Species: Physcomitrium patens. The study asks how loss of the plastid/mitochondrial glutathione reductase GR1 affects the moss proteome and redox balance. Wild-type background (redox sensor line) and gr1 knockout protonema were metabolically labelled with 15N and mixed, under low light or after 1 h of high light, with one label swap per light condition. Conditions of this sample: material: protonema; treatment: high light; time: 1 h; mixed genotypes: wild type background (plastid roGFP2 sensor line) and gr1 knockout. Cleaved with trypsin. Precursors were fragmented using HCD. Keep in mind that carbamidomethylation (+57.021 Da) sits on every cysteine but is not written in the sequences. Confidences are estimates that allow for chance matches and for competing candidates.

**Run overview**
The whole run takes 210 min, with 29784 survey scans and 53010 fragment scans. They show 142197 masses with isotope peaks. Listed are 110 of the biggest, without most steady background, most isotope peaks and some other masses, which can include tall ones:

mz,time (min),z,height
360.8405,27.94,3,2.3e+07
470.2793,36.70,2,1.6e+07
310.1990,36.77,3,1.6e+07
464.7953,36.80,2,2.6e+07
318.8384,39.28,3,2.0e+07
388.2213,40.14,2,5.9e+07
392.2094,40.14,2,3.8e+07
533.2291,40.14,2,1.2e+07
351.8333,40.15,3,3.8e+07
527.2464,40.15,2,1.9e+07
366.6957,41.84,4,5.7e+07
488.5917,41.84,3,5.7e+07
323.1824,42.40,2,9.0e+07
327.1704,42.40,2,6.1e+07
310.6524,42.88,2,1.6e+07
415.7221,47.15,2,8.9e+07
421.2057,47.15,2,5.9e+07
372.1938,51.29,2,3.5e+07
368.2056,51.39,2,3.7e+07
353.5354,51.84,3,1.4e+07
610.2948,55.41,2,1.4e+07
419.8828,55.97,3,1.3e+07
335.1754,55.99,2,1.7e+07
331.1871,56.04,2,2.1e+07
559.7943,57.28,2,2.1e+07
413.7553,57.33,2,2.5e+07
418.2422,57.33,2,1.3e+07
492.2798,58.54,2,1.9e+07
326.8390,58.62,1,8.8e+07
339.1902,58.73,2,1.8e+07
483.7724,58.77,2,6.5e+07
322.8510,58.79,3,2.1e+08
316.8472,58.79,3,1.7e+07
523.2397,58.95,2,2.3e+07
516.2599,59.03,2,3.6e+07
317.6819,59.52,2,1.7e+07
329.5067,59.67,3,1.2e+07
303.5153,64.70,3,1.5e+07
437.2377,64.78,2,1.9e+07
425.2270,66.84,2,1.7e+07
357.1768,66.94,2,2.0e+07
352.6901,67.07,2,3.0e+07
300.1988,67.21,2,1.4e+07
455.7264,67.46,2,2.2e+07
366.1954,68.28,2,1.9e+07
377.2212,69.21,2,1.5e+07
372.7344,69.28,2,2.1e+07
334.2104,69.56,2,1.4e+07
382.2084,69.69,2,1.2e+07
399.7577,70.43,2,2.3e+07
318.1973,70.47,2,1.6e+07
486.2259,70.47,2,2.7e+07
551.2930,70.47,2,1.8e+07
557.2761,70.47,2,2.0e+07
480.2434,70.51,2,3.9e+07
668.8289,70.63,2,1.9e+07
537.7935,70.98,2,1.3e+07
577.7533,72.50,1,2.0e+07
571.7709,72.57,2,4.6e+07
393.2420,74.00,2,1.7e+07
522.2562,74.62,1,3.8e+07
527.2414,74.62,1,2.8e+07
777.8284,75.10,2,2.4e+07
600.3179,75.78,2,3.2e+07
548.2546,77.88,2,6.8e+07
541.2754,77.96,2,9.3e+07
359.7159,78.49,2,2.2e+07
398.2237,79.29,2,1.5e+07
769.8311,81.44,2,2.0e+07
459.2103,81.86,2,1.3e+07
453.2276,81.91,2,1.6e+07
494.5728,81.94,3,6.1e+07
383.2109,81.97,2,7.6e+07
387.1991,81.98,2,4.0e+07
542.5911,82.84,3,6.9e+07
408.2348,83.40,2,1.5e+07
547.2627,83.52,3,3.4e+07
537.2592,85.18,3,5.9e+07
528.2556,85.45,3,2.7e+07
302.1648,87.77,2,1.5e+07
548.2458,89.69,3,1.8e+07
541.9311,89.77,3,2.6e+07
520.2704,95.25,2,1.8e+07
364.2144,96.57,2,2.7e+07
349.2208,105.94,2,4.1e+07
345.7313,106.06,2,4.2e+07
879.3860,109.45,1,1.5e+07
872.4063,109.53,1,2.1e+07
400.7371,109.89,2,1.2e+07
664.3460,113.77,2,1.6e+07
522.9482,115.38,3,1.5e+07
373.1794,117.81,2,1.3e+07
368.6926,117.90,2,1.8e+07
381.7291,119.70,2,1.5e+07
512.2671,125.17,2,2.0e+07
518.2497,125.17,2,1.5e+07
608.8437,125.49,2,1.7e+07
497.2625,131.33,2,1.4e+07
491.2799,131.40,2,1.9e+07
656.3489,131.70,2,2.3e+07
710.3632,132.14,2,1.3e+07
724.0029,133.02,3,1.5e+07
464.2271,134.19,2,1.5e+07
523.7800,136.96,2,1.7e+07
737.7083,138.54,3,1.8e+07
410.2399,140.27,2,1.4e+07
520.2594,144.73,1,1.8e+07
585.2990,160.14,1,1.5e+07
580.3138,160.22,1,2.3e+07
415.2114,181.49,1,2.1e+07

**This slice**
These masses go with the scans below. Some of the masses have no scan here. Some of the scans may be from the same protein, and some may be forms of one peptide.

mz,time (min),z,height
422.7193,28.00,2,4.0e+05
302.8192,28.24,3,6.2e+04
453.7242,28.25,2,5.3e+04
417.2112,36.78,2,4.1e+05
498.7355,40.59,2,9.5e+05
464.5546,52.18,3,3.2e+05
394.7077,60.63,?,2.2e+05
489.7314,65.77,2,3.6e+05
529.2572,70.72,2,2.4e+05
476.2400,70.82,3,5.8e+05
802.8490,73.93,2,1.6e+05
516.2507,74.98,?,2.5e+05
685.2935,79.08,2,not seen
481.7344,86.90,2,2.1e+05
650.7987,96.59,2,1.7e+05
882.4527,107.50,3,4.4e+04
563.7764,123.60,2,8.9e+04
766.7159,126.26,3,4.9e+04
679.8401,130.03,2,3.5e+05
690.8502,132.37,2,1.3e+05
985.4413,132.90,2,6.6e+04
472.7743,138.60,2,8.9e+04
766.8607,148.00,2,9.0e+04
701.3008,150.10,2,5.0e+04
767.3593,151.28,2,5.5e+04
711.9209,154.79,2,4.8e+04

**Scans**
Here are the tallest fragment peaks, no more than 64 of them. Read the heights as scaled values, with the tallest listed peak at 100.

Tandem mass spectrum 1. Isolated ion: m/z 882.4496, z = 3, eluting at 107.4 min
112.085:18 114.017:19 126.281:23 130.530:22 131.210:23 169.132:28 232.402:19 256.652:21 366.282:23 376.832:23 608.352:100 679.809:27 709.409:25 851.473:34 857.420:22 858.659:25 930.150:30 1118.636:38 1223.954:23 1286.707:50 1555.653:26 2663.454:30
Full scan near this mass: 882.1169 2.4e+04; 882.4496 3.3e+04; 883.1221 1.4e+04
Top candidate: TGAGASPPSSSGTTQAPAPVAAATPPAPAR isolated at M+1 (confidence 60%) / anything else (confidence 40%)
Protein: Ubiquitin receptor RAD23 (LOC112287222, A0A2K1JY94), if the peptide is right
Peaks accounted for:
| m/z | ion |
|---|---|
| 112.09 | R-NH3 immonium |
| 608.35 | y6 |
| 709.41 | y7 |
| 851.47 | y9 |
| 1118.64 | y12 |
| 1286.71 | y14 |

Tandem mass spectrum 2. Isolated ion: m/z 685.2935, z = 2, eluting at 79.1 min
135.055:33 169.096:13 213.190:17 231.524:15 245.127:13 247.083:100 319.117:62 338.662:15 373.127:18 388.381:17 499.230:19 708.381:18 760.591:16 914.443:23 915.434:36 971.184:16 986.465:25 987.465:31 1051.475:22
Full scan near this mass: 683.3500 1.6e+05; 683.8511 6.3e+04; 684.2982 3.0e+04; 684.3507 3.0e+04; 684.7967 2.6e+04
Top candidate: no reliable match

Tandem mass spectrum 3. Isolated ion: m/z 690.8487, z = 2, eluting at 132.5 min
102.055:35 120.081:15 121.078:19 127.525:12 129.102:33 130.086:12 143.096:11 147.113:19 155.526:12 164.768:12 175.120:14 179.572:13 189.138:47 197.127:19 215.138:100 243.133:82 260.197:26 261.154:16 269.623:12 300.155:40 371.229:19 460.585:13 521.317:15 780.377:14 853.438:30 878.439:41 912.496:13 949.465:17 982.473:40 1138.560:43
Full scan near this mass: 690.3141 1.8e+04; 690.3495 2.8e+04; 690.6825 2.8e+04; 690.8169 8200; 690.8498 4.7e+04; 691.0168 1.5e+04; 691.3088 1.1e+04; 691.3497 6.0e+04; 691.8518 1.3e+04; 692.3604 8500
Top candidate: LEGVESYDIDIK (confidence 99%)
Protein: HMA domain-containing protein (LOC112293657, A9SR07)
Peaks accounted for:
| m/z | ion |
|---|---|
| 102.06 | E immonium |
| 129.10 | y1-H2O |
| 130.09 | y1-NH3 |
| 147.11 | y1 |
| 215.14 | a2 |
| 243.13 | b2 |
| 260.20 | y2 |
| 300.16 | b3 |
| 982.47 | y8 |
| 1138.56 | y10 |

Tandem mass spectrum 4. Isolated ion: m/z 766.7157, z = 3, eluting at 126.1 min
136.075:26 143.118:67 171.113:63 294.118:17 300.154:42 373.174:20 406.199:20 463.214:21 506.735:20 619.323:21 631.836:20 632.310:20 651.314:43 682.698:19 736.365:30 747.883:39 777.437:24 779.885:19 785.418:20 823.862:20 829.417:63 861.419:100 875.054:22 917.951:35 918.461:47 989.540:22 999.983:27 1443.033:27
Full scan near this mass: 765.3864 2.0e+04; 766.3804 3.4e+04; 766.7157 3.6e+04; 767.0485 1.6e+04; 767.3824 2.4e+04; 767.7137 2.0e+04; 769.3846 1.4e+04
Top candidate: AVEYLYSGIPESAEM[+15.9949]RPVGGR isolated at M+1 (confidence 90%)
Protein: Ubiquitin receptor RAD23 (LOC112287222, A0A2K1JY94)
Peaks accounted for:
| m/z | ion |
|---|---|
| 136.08 | Y immonium |
| 143.12 | a2 |
| 171.11 | b2 |
| 300.15 | b3 |
| 463.21 | b4 |
| 651.31 | y12²⁺ |
| 736.37 | y14²⁺ |
| 747.88 | y15-CH4SO²⁺ |
| 779.89 | y15²⁺ |
| 829.42 | y16-CH4SO²⁺ |
| 861.42 | y16²⁺ |
| 917.95 | y17²⁺ |

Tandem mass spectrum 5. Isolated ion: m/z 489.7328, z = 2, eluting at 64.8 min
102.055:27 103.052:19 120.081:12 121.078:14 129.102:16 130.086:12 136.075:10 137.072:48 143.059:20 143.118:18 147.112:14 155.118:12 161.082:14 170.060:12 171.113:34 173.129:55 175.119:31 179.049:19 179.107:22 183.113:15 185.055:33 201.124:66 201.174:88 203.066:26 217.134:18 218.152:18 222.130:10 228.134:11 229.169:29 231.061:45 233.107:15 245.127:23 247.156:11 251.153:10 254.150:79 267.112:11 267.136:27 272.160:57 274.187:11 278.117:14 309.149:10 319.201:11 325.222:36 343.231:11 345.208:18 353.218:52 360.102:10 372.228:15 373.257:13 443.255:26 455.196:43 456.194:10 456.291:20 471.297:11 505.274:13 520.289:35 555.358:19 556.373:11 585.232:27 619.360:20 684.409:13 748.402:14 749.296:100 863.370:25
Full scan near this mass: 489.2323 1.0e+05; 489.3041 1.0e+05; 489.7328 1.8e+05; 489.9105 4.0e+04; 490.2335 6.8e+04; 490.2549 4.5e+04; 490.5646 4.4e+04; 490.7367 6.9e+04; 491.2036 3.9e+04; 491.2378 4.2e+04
Top candidate: DDEVM[+15.9949]VVR (confidence 90%)
Protein: KOW domain-containing protein (LOC112287319, A0A2K1JYK7)
Peaks accounted for:
| m/z | ion |
|---|---|
| 102.06 | E immonium |
| 175.12 | y1 |
| 203.07 | a2 |
| 231.06 | b2 |
| 274.19 | y2 |
| 360.10 | b3 |
| 373.26 | y3 |
| 456.29 | y4-CH4SO |
| 520.29 | y4 |
| 555.36 | y5-CH4SO |
| 619.36 | y5 |
| 684.41 | y6-CH4SO |
| 748.40 | y6 |

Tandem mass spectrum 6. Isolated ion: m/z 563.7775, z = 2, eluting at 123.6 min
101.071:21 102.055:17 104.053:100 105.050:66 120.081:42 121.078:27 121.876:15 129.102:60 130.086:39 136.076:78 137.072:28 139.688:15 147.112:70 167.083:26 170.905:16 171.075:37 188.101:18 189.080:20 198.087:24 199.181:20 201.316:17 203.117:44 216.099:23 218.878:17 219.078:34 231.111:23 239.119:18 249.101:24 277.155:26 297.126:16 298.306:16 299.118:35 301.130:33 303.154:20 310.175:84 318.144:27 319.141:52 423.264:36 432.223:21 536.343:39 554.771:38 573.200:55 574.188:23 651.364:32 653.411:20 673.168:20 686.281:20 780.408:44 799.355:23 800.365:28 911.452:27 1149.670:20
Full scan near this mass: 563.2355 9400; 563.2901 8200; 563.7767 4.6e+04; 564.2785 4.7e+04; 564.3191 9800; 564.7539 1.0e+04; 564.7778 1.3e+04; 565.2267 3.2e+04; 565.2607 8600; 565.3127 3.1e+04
Top candidate: QSMEDLLYK (confidence 99%)
Protein: Purple acid phosphatase (LOC112275952, A0A7I4FFY1)
Peaks accounted for:
| m/z | ion |
|---|---|
| 101.07 | a1 |
| 102.06 | E immonium |
| 104.05 | M immonium |
| 129.10 | y1-H2O |
| 130.09 | y1-NH3 |
| 136.08 | Y immonium |
| 147.11 | y1 |
| 188.10 | a2 |
| 198.09 | b2-H2O |
| 216.10 | b2 |
| 219.08 | SM internal |
| 277.16 | LY internal |
| 310.18 | y2 |
| 319.14 | a3 |
| 423.26 | y3 |
| 536.34 | y4 |
| 554.77 | prec-H2O²⁺ |
| 573.20 | b5-H2O |
| 574.19 | b5-NH3 |
| 651.36 | y5 |
| 686.28 | b6-H2O |
| 780.41 | y6 |
| 799.36 | b7-H2O |
| 911.45 | y7 |

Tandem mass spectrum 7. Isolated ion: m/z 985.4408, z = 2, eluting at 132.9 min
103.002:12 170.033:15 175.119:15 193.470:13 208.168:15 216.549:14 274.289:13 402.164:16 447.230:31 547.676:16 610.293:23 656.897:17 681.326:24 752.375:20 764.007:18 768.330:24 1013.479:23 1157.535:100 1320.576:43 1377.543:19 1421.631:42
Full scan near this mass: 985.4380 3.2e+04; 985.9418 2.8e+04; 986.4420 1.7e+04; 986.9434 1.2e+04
Top candidate: GTAGDFTYGSNFAAYGGSAR (confidence 99%)
Protein: GDSL esterase/lipase (LOC112274425, A9T7R2)
Peaks accounted for:
| m/z | ion |
|---|---|
| 175.12 | y1 |
| 402.16 | b5 |
| 447.23 | y5 |
| 610.29 | y6 |
| 681.33 | y7 |
| 752.38 | y8 |
| 1013.48 | y10 |
| 1157.54 | y12 |
| 1320.58 | y13 |
| 1421.63 | y14 |

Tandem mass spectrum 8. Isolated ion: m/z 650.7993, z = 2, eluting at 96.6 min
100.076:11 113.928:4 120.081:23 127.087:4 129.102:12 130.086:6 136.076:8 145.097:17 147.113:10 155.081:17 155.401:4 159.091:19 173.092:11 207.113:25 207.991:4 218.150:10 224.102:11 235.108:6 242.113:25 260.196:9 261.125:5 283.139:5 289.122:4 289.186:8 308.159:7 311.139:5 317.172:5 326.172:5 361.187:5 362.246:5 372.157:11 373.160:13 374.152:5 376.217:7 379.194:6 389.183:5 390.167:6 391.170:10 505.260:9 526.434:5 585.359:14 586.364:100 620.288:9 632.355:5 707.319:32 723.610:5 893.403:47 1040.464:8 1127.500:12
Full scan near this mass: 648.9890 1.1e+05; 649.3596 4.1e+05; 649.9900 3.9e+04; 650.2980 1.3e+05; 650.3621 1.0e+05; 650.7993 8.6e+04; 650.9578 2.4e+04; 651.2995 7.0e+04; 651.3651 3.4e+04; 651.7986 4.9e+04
Top candidate: ATSFWSDESAAK isolated at M+1 (confidence 99%)
Protein: HMA domain-containing protein (LOC112293657, A9SR07)
Peaks accounted for:
| m/z | ion |
|---|---|
| 120.08 | F immonium |
| 129.10 | y1-H2O |
| 130.09 | y1-NH3 |
| 145.10 | a2 |
| 147.11 | y1 |
| 155.08 | b2-H2O |
| 159.09 | W immonium |
| 173.09 | b2 |
| 207.11 | SF-CO internal |
| 218.15 | y2 |
| 235.11 | SF internal |
| 242.11 | b3-H2O |
| 289.19 | y3 |
| 376.22 | y4 |
| 389.18 | b4-H2O |
| 505.26 | y5 |
| 620.29 | y6 |
| 707.32 | y7 |
| 893.40 | y8 |
| 1040.46 | y9 |
| 1127.50 | y10 |

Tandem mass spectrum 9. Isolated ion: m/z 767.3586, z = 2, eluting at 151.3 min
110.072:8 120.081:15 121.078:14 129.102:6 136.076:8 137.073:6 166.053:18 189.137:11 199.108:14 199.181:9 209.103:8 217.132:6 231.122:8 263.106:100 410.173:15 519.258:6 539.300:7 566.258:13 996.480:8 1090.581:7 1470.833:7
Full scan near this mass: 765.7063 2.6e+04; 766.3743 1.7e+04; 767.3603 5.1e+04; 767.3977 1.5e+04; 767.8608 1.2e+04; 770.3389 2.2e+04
Top candidate: HAEIDPYGIQFPM[+15.9949] (confidence 99%)
Protein: GDSL esterase/lipase (LOC112274425, A9T7R2)
Peaks accounted for:
| m/z | ion |
|---|---|
| 110.07 | H immonium |
| 120.08 | F immonium |
| 136.08 | Y immonium |
| 166.05 | y1 |
| 199.11 | y2-CH4SO |
| 209.10 | b2 |
| 263.11 | y2 |
| 410.17 | y3 |
| 566.26 | b5 |
| 996.48 | b9 |

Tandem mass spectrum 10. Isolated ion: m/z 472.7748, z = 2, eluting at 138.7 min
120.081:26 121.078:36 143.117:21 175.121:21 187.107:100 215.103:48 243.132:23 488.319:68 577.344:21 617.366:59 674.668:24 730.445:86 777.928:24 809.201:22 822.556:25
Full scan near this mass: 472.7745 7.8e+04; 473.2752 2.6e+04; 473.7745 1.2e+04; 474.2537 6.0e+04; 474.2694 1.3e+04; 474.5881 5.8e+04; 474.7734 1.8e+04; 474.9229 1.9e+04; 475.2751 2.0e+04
Top candidate: DVLELVTR (confidence 99%)
Protein: Light-independent protochlorophyllide reductase subunit N (chlN, Q6YXP4)
Peaks accounted for:
| m/z | ion |
|---|---|
| 175.12 | y1 |
| 187.11 | a2 |
| 215.10 | b2 |
| 243.13 | LE internal |
| 488.32 | y4 |
| 617.37 | y5 |
| 730.45 | y6 |

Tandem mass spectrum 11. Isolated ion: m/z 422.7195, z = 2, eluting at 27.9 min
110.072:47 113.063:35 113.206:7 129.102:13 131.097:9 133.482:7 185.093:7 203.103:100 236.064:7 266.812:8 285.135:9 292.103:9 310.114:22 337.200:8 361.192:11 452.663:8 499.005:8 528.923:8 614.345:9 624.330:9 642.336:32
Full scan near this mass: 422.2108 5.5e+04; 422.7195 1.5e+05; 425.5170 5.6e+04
Top candidate: KAHFSAPS (confidence 45%) / anything else (confidence 55%)
Protein: KOW domain-containing protein (LOC112287319, A0A2K1JYK7), if the peptide is right
Peaks accounted for:
| m/z | ion |
|---|---|
| 110.07 | H immonium |
| 185.09 | y2-H2O |
| 203.10 | y2 |
| 285.14 | HF internal |
| 337.20 | b3 |
| 361.19 | b7-H2O²⁺ |
| 614.35 | a6 |
| 624.33 | b6-H2O |
| 642.34 | b6 |

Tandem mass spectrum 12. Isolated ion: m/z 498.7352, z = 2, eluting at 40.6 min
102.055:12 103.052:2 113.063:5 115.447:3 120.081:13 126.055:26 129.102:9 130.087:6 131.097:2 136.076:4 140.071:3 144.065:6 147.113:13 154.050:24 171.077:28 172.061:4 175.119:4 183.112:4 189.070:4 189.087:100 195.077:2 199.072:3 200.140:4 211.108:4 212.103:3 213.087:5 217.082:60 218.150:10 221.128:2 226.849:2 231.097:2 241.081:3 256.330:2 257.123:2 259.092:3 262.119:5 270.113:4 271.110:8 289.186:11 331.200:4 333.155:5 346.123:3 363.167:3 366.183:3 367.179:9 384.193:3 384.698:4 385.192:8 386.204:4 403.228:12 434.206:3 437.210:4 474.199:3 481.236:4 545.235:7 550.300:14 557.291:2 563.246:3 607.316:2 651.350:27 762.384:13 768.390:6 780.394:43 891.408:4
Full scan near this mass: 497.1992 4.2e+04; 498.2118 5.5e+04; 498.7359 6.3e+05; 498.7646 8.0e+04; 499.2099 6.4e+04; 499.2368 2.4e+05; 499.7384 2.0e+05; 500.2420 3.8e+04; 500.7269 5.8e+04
Top candidate: SEETFNAAK (confidence 99%)
Protein: glutamate-1-semialdehyde 2,1-aminomutase (LOC112293572, A0A2K1J8C1)
Peaks accounted for:
| m/z | ion |
|---|---|
| 102.06 | E immonium |
| 120.08 | F immonium |
| 129.10 | y1-H2O |
| 130.09 | y1-NH3 |
| 147.11 | y1 |
| 189.09 | a2 |
| 199.07 | b2-H2O |
| 200.14 | y2-H2O |
| 213.09 | ET-H2O internal |
| 217.08 | b2 |
| 218.15 | y2 |
| 231.10 | ET internal |
| 241.08 | EE-H2O internal |
| 257.12 | NAA internal |
| 259.09 | EE internal |
| 262.12 | FN internal |
| 289.19 | y3 |
| 333.16 | FNA internal |
| 346.12 | b3 |
| 363.17 | TFN internal |
| 386.20 | y4-NH3 |
| 403.23 | y4 |
| 434.21 | TFNA internal |
| 550.30 | y5 |
| 651.35 | y6 |
| 762.38 | y7-H2O |
| 780.39 | y7 |
| 891.41 | y8-H2O |

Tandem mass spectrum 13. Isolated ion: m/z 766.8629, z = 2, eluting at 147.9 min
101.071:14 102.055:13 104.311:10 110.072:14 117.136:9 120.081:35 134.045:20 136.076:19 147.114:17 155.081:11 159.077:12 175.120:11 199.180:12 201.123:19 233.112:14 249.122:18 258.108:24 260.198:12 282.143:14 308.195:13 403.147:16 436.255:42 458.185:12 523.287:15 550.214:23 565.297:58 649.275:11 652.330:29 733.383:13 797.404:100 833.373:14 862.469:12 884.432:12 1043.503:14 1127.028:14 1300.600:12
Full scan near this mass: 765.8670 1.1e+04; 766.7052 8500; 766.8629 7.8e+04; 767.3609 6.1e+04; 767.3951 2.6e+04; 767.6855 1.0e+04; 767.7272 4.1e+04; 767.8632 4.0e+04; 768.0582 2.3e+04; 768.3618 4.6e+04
Top candidate: FTDADVSPPLQEVD (confidence 99%)
Protein: KOW domain-containing protein (LOC112287319, A0A2K1JYK7)
Peaks accounted for:
| m/z | ion |
|---|---|
| 101.07 | Q immonium |
| 102.06 | E immonium |
| 120.08 | F immonium |
| 134.05 | y1 |
| 233.11 | y2 |
| 249.12 | b2 |
| 282.14 | SPP internal |
| 308.20 | PPL internal |
| 403.15 | TDAD internal |
| 436.26 | PPLQ internal |
| 550.21 | b5 |
| 565.30 | PPLQE internal |
| 649.28 | b6 |
| 797.40 | y7 |
| 833.37 | b8 |
| 884.43 | y8 |
| 1043.50 | b10 |
| 1300.60 | b12 |

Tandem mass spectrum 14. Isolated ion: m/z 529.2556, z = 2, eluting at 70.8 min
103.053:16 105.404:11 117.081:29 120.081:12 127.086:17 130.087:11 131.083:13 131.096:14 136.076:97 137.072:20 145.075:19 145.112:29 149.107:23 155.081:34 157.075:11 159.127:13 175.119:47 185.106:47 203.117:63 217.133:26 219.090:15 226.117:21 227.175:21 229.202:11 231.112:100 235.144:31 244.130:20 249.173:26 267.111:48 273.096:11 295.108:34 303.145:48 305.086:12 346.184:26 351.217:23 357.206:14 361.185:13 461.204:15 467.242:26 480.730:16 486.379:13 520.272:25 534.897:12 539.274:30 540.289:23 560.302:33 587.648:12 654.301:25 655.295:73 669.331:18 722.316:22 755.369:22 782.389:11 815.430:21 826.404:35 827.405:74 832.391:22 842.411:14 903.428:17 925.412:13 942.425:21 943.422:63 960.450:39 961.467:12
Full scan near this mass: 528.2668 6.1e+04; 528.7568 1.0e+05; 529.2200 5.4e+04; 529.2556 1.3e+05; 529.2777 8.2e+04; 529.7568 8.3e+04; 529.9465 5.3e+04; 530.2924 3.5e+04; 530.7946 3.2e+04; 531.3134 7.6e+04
Top candidate: PGAYEHLDR (confidence 99%)
Protein: a variant or close relative of glutamate-1-semialdehyde 2,1-aminomutase (LOC112293572, A0A2K1J8C1)
Peaks accounted for:
| m/z | ion |
|---|---|
| 127.09 | a2 |
| 136.08 | Y immonium |
| 137.07 | b2-H2O |
| 155.08 | b2 |
| 175.12 | y1 |
| 226.12 | b3 |
| 480.73 | y8²⁺ |
| 540.29 | y4 |
| 669.33 | y5 |
| 832.39 | y6 |
| 903.43 | y7 |
| 942.43 | y8-H2O |
| 943.42 | y8-NH3 |
| 960.45 | y8 |

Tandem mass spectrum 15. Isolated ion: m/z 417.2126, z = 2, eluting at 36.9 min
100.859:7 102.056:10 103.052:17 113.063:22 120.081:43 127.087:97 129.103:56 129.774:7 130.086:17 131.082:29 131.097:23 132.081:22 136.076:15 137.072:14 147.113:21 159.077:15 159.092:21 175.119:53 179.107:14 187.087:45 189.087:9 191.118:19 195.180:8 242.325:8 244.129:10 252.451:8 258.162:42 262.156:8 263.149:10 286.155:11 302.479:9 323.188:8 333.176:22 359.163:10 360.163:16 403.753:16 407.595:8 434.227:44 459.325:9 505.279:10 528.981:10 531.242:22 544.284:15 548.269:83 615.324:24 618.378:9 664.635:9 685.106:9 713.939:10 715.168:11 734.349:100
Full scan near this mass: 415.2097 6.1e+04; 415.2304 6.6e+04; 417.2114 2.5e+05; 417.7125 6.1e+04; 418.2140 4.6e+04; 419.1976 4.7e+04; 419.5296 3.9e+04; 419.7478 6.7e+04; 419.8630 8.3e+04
Top candidate: VWNTGEK (confidence 90%)
Protein: GDSL esterase/lipase (LOC112274425, A9T7R2)
Peaks accounted for:
| m/z | ion |
|---|---|
| 102.06 | E immonium |
| 129.10 | y1-H2O |
| 130.09 | y1-NH3 |
| 147.11 | y1 |
| 159.09 | W immonium |
| 258.16 | a2 |
| 286.16 | b2 |
| 333.18 | y3 |
| 359.16 | y6-NH3²⁺ |
| 434.23 | y4 |
| 531.24 | y5-NH3 |
| 548.27 | y5 |
| 734.35 | y6 |

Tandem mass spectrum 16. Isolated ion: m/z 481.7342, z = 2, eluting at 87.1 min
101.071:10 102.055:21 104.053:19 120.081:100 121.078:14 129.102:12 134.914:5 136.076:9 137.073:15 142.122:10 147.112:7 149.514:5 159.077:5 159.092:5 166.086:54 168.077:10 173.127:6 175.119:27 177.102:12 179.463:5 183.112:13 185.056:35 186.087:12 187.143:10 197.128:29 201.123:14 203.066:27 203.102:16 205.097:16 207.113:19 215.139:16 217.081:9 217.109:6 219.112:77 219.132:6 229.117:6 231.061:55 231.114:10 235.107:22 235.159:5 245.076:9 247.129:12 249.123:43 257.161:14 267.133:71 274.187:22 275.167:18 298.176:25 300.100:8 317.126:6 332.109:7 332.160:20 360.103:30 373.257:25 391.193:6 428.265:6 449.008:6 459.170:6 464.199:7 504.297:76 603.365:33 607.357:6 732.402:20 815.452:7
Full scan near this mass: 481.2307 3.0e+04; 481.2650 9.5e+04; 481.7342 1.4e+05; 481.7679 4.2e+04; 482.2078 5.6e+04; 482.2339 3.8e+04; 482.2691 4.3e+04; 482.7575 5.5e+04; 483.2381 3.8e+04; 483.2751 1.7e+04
Compared with scan 5, the neutral mass is about 16.00 Da lighter. Shared peaks include that scan's b2, b3, y1, y2 and y3. Shifted by that mass: scan 5's y4 to 504.30, y5 to 603.37, y6 to 732.40.
Top candidate: DDEVMVVR (confidence 99%)
Protein: KOW domain-containing protein (LOC112287319, A0A2K1JYK7)
Peaks accounted for:
| m/z | ion |
|---|---|
| 102.06 | E immonium |
| 104.05 | M immonium |
| 175.12 | y1 |
| 203.07 | a2 |
| 231.06 | b2 |
| 257.16 | y2-NH3 |
| 274.19 | y2 |
| 332.11 | a3 |
| 360.10 | b3 |
| 373.26 | y3 |
| 459.17 | b4 |
| 504.30 | y4 |
| 603.37 | y5 |
| 732.40 | y6 |

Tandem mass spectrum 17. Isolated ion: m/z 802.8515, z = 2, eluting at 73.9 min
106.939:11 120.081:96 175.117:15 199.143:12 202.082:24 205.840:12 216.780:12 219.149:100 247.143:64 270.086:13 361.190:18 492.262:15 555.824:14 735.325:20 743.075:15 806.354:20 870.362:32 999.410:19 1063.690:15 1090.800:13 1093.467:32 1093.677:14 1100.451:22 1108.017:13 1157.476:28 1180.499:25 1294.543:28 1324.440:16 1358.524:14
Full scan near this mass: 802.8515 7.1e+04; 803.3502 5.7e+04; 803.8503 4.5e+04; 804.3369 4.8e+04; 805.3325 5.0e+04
Top candidate: FVNSGTEACM[+15.9949]GM[+15.9949]LR (confidence 99%)
Protein: glutamate-1-semialdehyde 2,1-aminomutase (LOC112293572, A0A2K1J8C1)
Peaks accounted for:
| m/z | ion |
|---|---|
| 120.08 | F immonium |
| 175.12 | y1 |
| 202.08 | NS internal |
| 219.15 | a2 |
| 247.14 | b2 |
| 361.19 | b3 |
| 492.26 | y4 |
| 735.33 | b7 |
| 806.35 | b8 |
| 870.36 | y7 |
| 999.41 | y8 |
| 1093.47 | y10-CH4SO |
| 1100.45 | y9 |
| 1157.48 | y10 |
| 1180.50 | y11-CH4SO |
| 1294.54 | y12-CH4SO |
| 1358.52 | y12 |

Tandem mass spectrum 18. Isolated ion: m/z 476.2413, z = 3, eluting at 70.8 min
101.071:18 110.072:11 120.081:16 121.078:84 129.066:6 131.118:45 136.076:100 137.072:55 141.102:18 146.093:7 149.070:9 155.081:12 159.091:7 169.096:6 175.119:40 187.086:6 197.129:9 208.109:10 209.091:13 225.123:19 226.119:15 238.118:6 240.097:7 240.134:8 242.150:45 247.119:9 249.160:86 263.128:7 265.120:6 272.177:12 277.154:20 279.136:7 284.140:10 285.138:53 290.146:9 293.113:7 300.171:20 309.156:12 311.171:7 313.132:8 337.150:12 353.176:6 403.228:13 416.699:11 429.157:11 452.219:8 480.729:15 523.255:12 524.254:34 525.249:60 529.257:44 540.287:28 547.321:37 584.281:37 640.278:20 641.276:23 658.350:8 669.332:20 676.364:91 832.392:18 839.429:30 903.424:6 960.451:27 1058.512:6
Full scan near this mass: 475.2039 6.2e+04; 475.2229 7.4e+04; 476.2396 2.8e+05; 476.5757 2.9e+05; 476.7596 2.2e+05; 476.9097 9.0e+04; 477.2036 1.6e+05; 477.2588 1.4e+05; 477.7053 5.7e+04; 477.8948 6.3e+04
Compared with scan 14, the neutral mass is about 369.21 Da heavier. Recurring here: that scan's y1, y4, y5, y6, y7, y8 and y8²⁺.
Top candidate: LQQPGAYEHLDR (confidence 99%)
Protein: a variant or close relative of glutamate-1-semialdehyde 2,1-aminomutase (LOC112293572, A0A2K1J8C1)
Peaks accounted for:
| m/z | ion |
|---|---|
| 101.07 | Q immonium |
| 110.07 | H immonium |
| 136.08 | Y immonium |
| 175.12 | y1 |
| 225.12 | b2-NH3 |
| 226.12 | PGA internal |
| 242.15 | b2 |
| 290.15 | y2 |
| 403.23 | y3 |
| 416.70 | y6²⁺ |
| 452.22 | y7²⁺ |
| 480.73 | y8²⁺ |
| 529.26 | y9²⁺ |
| 540.29 | y4 |
| 584.28 | y10-H2O²⁺ |
| 669.33 | y5 |
| 832.39 | y6 |
| 903.42 | y7 |
| 960.45 | y8 |

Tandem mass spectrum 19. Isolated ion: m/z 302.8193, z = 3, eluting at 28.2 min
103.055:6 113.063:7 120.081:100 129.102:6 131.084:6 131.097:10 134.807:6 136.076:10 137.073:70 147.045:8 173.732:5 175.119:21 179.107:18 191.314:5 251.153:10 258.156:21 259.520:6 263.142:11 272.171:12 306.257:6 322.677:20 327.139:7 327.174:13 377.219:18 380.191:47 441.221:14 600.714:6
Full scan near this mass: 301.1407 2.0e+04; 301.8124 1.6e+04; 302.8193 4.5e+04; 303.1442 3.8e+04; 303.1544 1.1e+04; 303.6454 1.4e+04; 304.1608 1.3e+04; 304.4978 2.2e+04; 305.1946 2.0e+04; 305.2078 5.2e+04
Top candidate: FDESRPR (confidence 99%)
Protein: Thioredoxin domain-containing protein (LOC112275946, A0A2K1IHN5)
Peaks accounted for:
| m/z | ion |
|---|---|
| 120.08 | F immonium |
| 175.12 | y1 |
| 258.16 | y4²⁺ |
| 272.17 | y2 |
| 322.68 | y5²⁺ |
| 380.19 | y6²⁺ |

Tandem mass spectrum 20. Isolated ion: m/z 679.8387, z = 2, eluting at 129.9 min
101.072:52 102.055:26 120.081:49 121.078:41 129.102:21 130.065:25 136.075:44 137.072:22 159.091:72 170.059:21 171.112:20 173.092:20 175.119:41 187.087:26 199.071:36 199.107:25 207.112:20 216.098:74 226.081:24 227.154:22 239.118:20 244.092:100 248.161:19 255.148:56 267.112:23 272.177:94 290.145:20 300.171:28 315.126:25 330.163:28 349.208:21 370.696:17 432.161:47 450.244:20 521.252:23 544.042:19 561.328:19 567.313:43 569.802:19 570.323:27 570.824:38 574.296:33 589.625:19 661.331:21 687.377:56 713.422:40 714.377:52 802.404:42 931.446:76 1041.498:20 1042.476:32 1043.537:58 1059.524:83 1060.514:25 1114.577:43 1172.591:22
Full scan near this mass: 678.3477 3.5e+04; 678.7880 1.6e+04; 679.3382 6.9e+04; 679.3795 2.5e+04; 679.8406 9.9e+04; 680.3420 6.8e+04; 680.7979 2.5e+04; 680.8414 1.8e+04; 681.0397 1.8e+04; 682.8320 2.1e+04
Top candidate: WLQEDLANVDR (confidence 99%)
Protein: Purple acid phosphatase (LOC112275952, A0A7I4FFY1)
Peaks accounted for:
| m/z | ion |
|---|---|
| 101.07 | Q immonium |
| 102.06 | E immonium |
| 159.09 | W immonium |
| 175.12 | y1 |
| 272.18 | a2 |
| 290.15 | y2 |
| 300.17 | b2 |
| 521.25 | y9-H2O²⁺ |
| 574.30 | y5 |
| 687.38 | y6 |
| 802.40 | y7 |
| 931.45 | y8 |
| 1041.50 | y9-H2O |
| 1042.48 | y9-NH3 |
| 1172.59 | y10 |

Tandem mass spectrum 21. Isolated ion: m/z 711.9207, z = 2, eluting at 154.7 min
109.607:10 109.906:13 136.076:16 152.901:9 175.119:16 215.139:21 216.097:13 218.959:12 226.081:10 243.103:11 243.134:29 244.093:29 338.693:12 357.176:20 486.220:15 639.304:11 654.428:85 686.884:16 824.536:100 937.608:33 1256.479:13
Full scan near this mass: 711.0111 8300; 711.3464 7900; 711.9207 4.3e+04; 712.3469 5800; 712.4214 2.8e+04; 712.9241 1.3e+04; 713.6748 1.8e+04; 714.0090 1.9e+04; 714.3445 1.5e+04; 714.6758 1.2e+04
Top candidate: LENELGIPIVVAR (confidence 99%)
Protein: Light-independent protochlorophyllide reductase subunit N (chlN, Q6YXP4)
Peaks accounted for:
| m/z | ion |
|---|---|
| 175.12 | y1 |
| 215.14 | a2 |
| 216.10 | EN-CO internal |
| 226.08 | EN-H2O internal |
| 243.13 | b2 |
| 244.09 | EN internal |
| 357.18 | b3 |
| 486.22 | b4 |
| 639.30 | b6-NH3 |
| 654.43 | y6 |
| 824.54 | y8 |
| 937.61 | y9 |

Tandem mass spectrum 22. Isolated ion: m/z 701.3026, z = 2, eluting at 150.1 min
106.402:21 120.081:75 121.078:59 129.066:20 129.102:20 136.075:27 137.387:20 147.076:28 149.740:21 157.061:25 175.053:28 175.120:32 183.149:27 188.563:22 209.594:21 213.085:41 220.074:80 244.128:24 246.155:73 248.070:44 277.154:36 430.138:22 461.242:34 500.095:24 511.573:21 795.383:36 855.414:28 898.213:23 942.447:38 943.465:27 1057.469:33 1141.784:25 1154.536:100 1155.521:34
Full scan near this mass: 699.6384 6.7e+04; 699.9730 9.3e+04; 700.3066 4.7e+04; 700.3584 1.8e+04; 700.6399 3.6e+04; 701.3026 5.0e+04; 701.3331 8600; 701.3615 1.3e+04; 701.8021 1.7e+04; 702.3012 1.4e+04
Top candidate: CSPDFTFWDAR (confidence 99%)
Protein: GDSL esterase/lipase (LOC112274425, A9T7R2)
Peaks accounted for:
| m/z | ion |
|---|---|
| 120.08 | F immonium |
| 175.12 | y1 |
| 213.09 | PD internal |
| 220.07 | a2 |
| 246.16 | y2 |
| 248.07 | b2 |
| 795.38 | y6 |
| 942.45 | y7 |
| 1057.47 | y8 |
| 1154.54 | y9 |

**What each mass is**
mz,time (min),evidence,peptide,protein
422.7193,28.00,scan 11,KAHFSAPS (only a guess),"KOW domain-containing protein (A0A2K1JYK7), if the peptide is right"
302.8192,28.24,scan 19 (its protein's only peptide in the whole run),FDESRPR,Thioredoxin domain-containing protein (A0A2K1IHN5) (rests on one peptide)
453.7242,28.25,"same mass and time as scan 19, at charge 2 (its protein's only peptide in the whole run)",FDESRPR,Thioredoxin domain-containing protein (A0A2K1IHN5) (rests on one peptide)
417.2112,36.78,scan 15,VWNTGEK,GDSL esterase/lipase (A9T7R2)
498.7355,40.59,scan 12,SEETFNAAK,"glutamate-1-semialdehyde 2,1-aminomutase (A0A2K1J8C1)"
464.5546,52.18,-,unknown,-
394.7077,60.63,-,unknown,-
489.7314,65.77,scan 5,DDEVM[+15.9949]VVR,KOW domain-containing protein (A0A2K1JYK7)
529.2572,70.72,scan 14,PGAYEHLDR,"a variant or close relative of glutamate-1-semialdehyde 2,1-aminomutase (A0A2K1J8C1)"
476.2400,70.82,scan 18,LQQPGAYEHLDR,"a variant or close relative of glutamate-1-semialdehyde 2,1-aminomutase (A0A2K1J8C1)"
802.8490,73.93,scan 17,FVNSGTEACM[+15.9949]GM[+15.9949]LR,"glutamate-1-semialdehyde 2,1-aminomutase (A0A2K1J8C1)"
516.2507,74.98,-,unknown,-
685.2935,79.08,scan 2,unknown,-
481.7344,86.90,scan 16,DDEVMVVR,KOW domain-containing protein (A0A2K1JYK7)
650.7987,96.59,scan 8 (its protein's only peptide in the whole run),ATSFWSDESAAK isolated at M+1,HMA domain-containing protein (A9SR07) (rests on one peptide)
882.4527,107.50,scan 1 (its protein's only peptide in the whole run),TGAGASPPSSSGTTQAPAPVAAATPPAPAR isolated at M+1 (uncertain),"Ubiquitin receptor RAD23 (A0A2K1JY94), if the peptide is right (rests on one peptide)"
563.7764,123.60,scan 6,QSMEDLLYK,Purple acid phosphatase (A0A7I4FFY1)
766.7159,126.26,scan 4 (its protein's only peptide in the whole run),AVEYLYSGIPESAEM[+15.9949]RPVGGR isolated at M+1,Ubiquitin receptor RAD23 (A0A2K1JY94) (rests on one peptide)
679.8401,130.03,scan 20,WLQEDLANVDR,Purple acid phosphatase (A0A7I4FFY1)
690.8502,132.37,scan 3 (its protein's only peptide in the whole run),LEGVESYDIDIK,HMA domain-containing protein (A9SR07) (rests on one peptide)
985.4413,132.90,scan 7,GTAGDFTYGSNFAAYGGSAR,GDSL esterase/lipase (A9T7R2)
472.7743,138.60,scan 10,DVLELVTR,chlN
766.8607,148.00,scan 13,FTDADVSPPLQEVD,KOW domain-containing protein (A0A2K1JYK7)
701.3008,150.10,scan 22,CSPDFTFWDAR,GDSL esterase/lipase (A9T7R2)
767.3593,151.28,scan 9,HAEIDPYGIQFPM[+15.9949],GDSL esterase/lipase (A9T7R2)
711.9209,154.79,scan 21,LENELGIPIVVAR,chlN

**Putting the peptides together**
- Scans 3 and 8: 2 peptides of HMA domain-containing protein (LOC112293657, A9SR07). These scans cover residues 27-38 and 63-74 of its 86 residues.
- Scans 5, 13 and 16: 2 peptides of KOW domain-containing protein (LOC112287319, A0A2K1JYK7). These scans cover residues 52-59 and 134-147 of its 147 residues. Scan 11 may belong here too.
- Scans 6 and 20: 2 peptides of Purple acid phosphatase (LOC112275952, A0A7I4FFY1). These scans cover residues 415-425 and 455-463 of its 624 residues.
- Scans 7, 9, 15 and 22: 4 peptides of GDSL esterase/lipase (LOC112274425, A9T7R2). These scans cover residues 57-69, 100-119, 123-129 and 403-413 of its 414 residues.
- Scans 10 and 21: 2 peptides of Light-independent protochlorophyllide reductase subunit N (chlN, Q6YXP4). These scans cover residues 123-135 and 441-448 of its 474 residues.
- Scans 12, 14, 17 and 18: 4 peptides of glutamate-1-semialdehyde 2,1-aminomutase (LOC112293572, A0A2K1J8C1) or of its close relatives.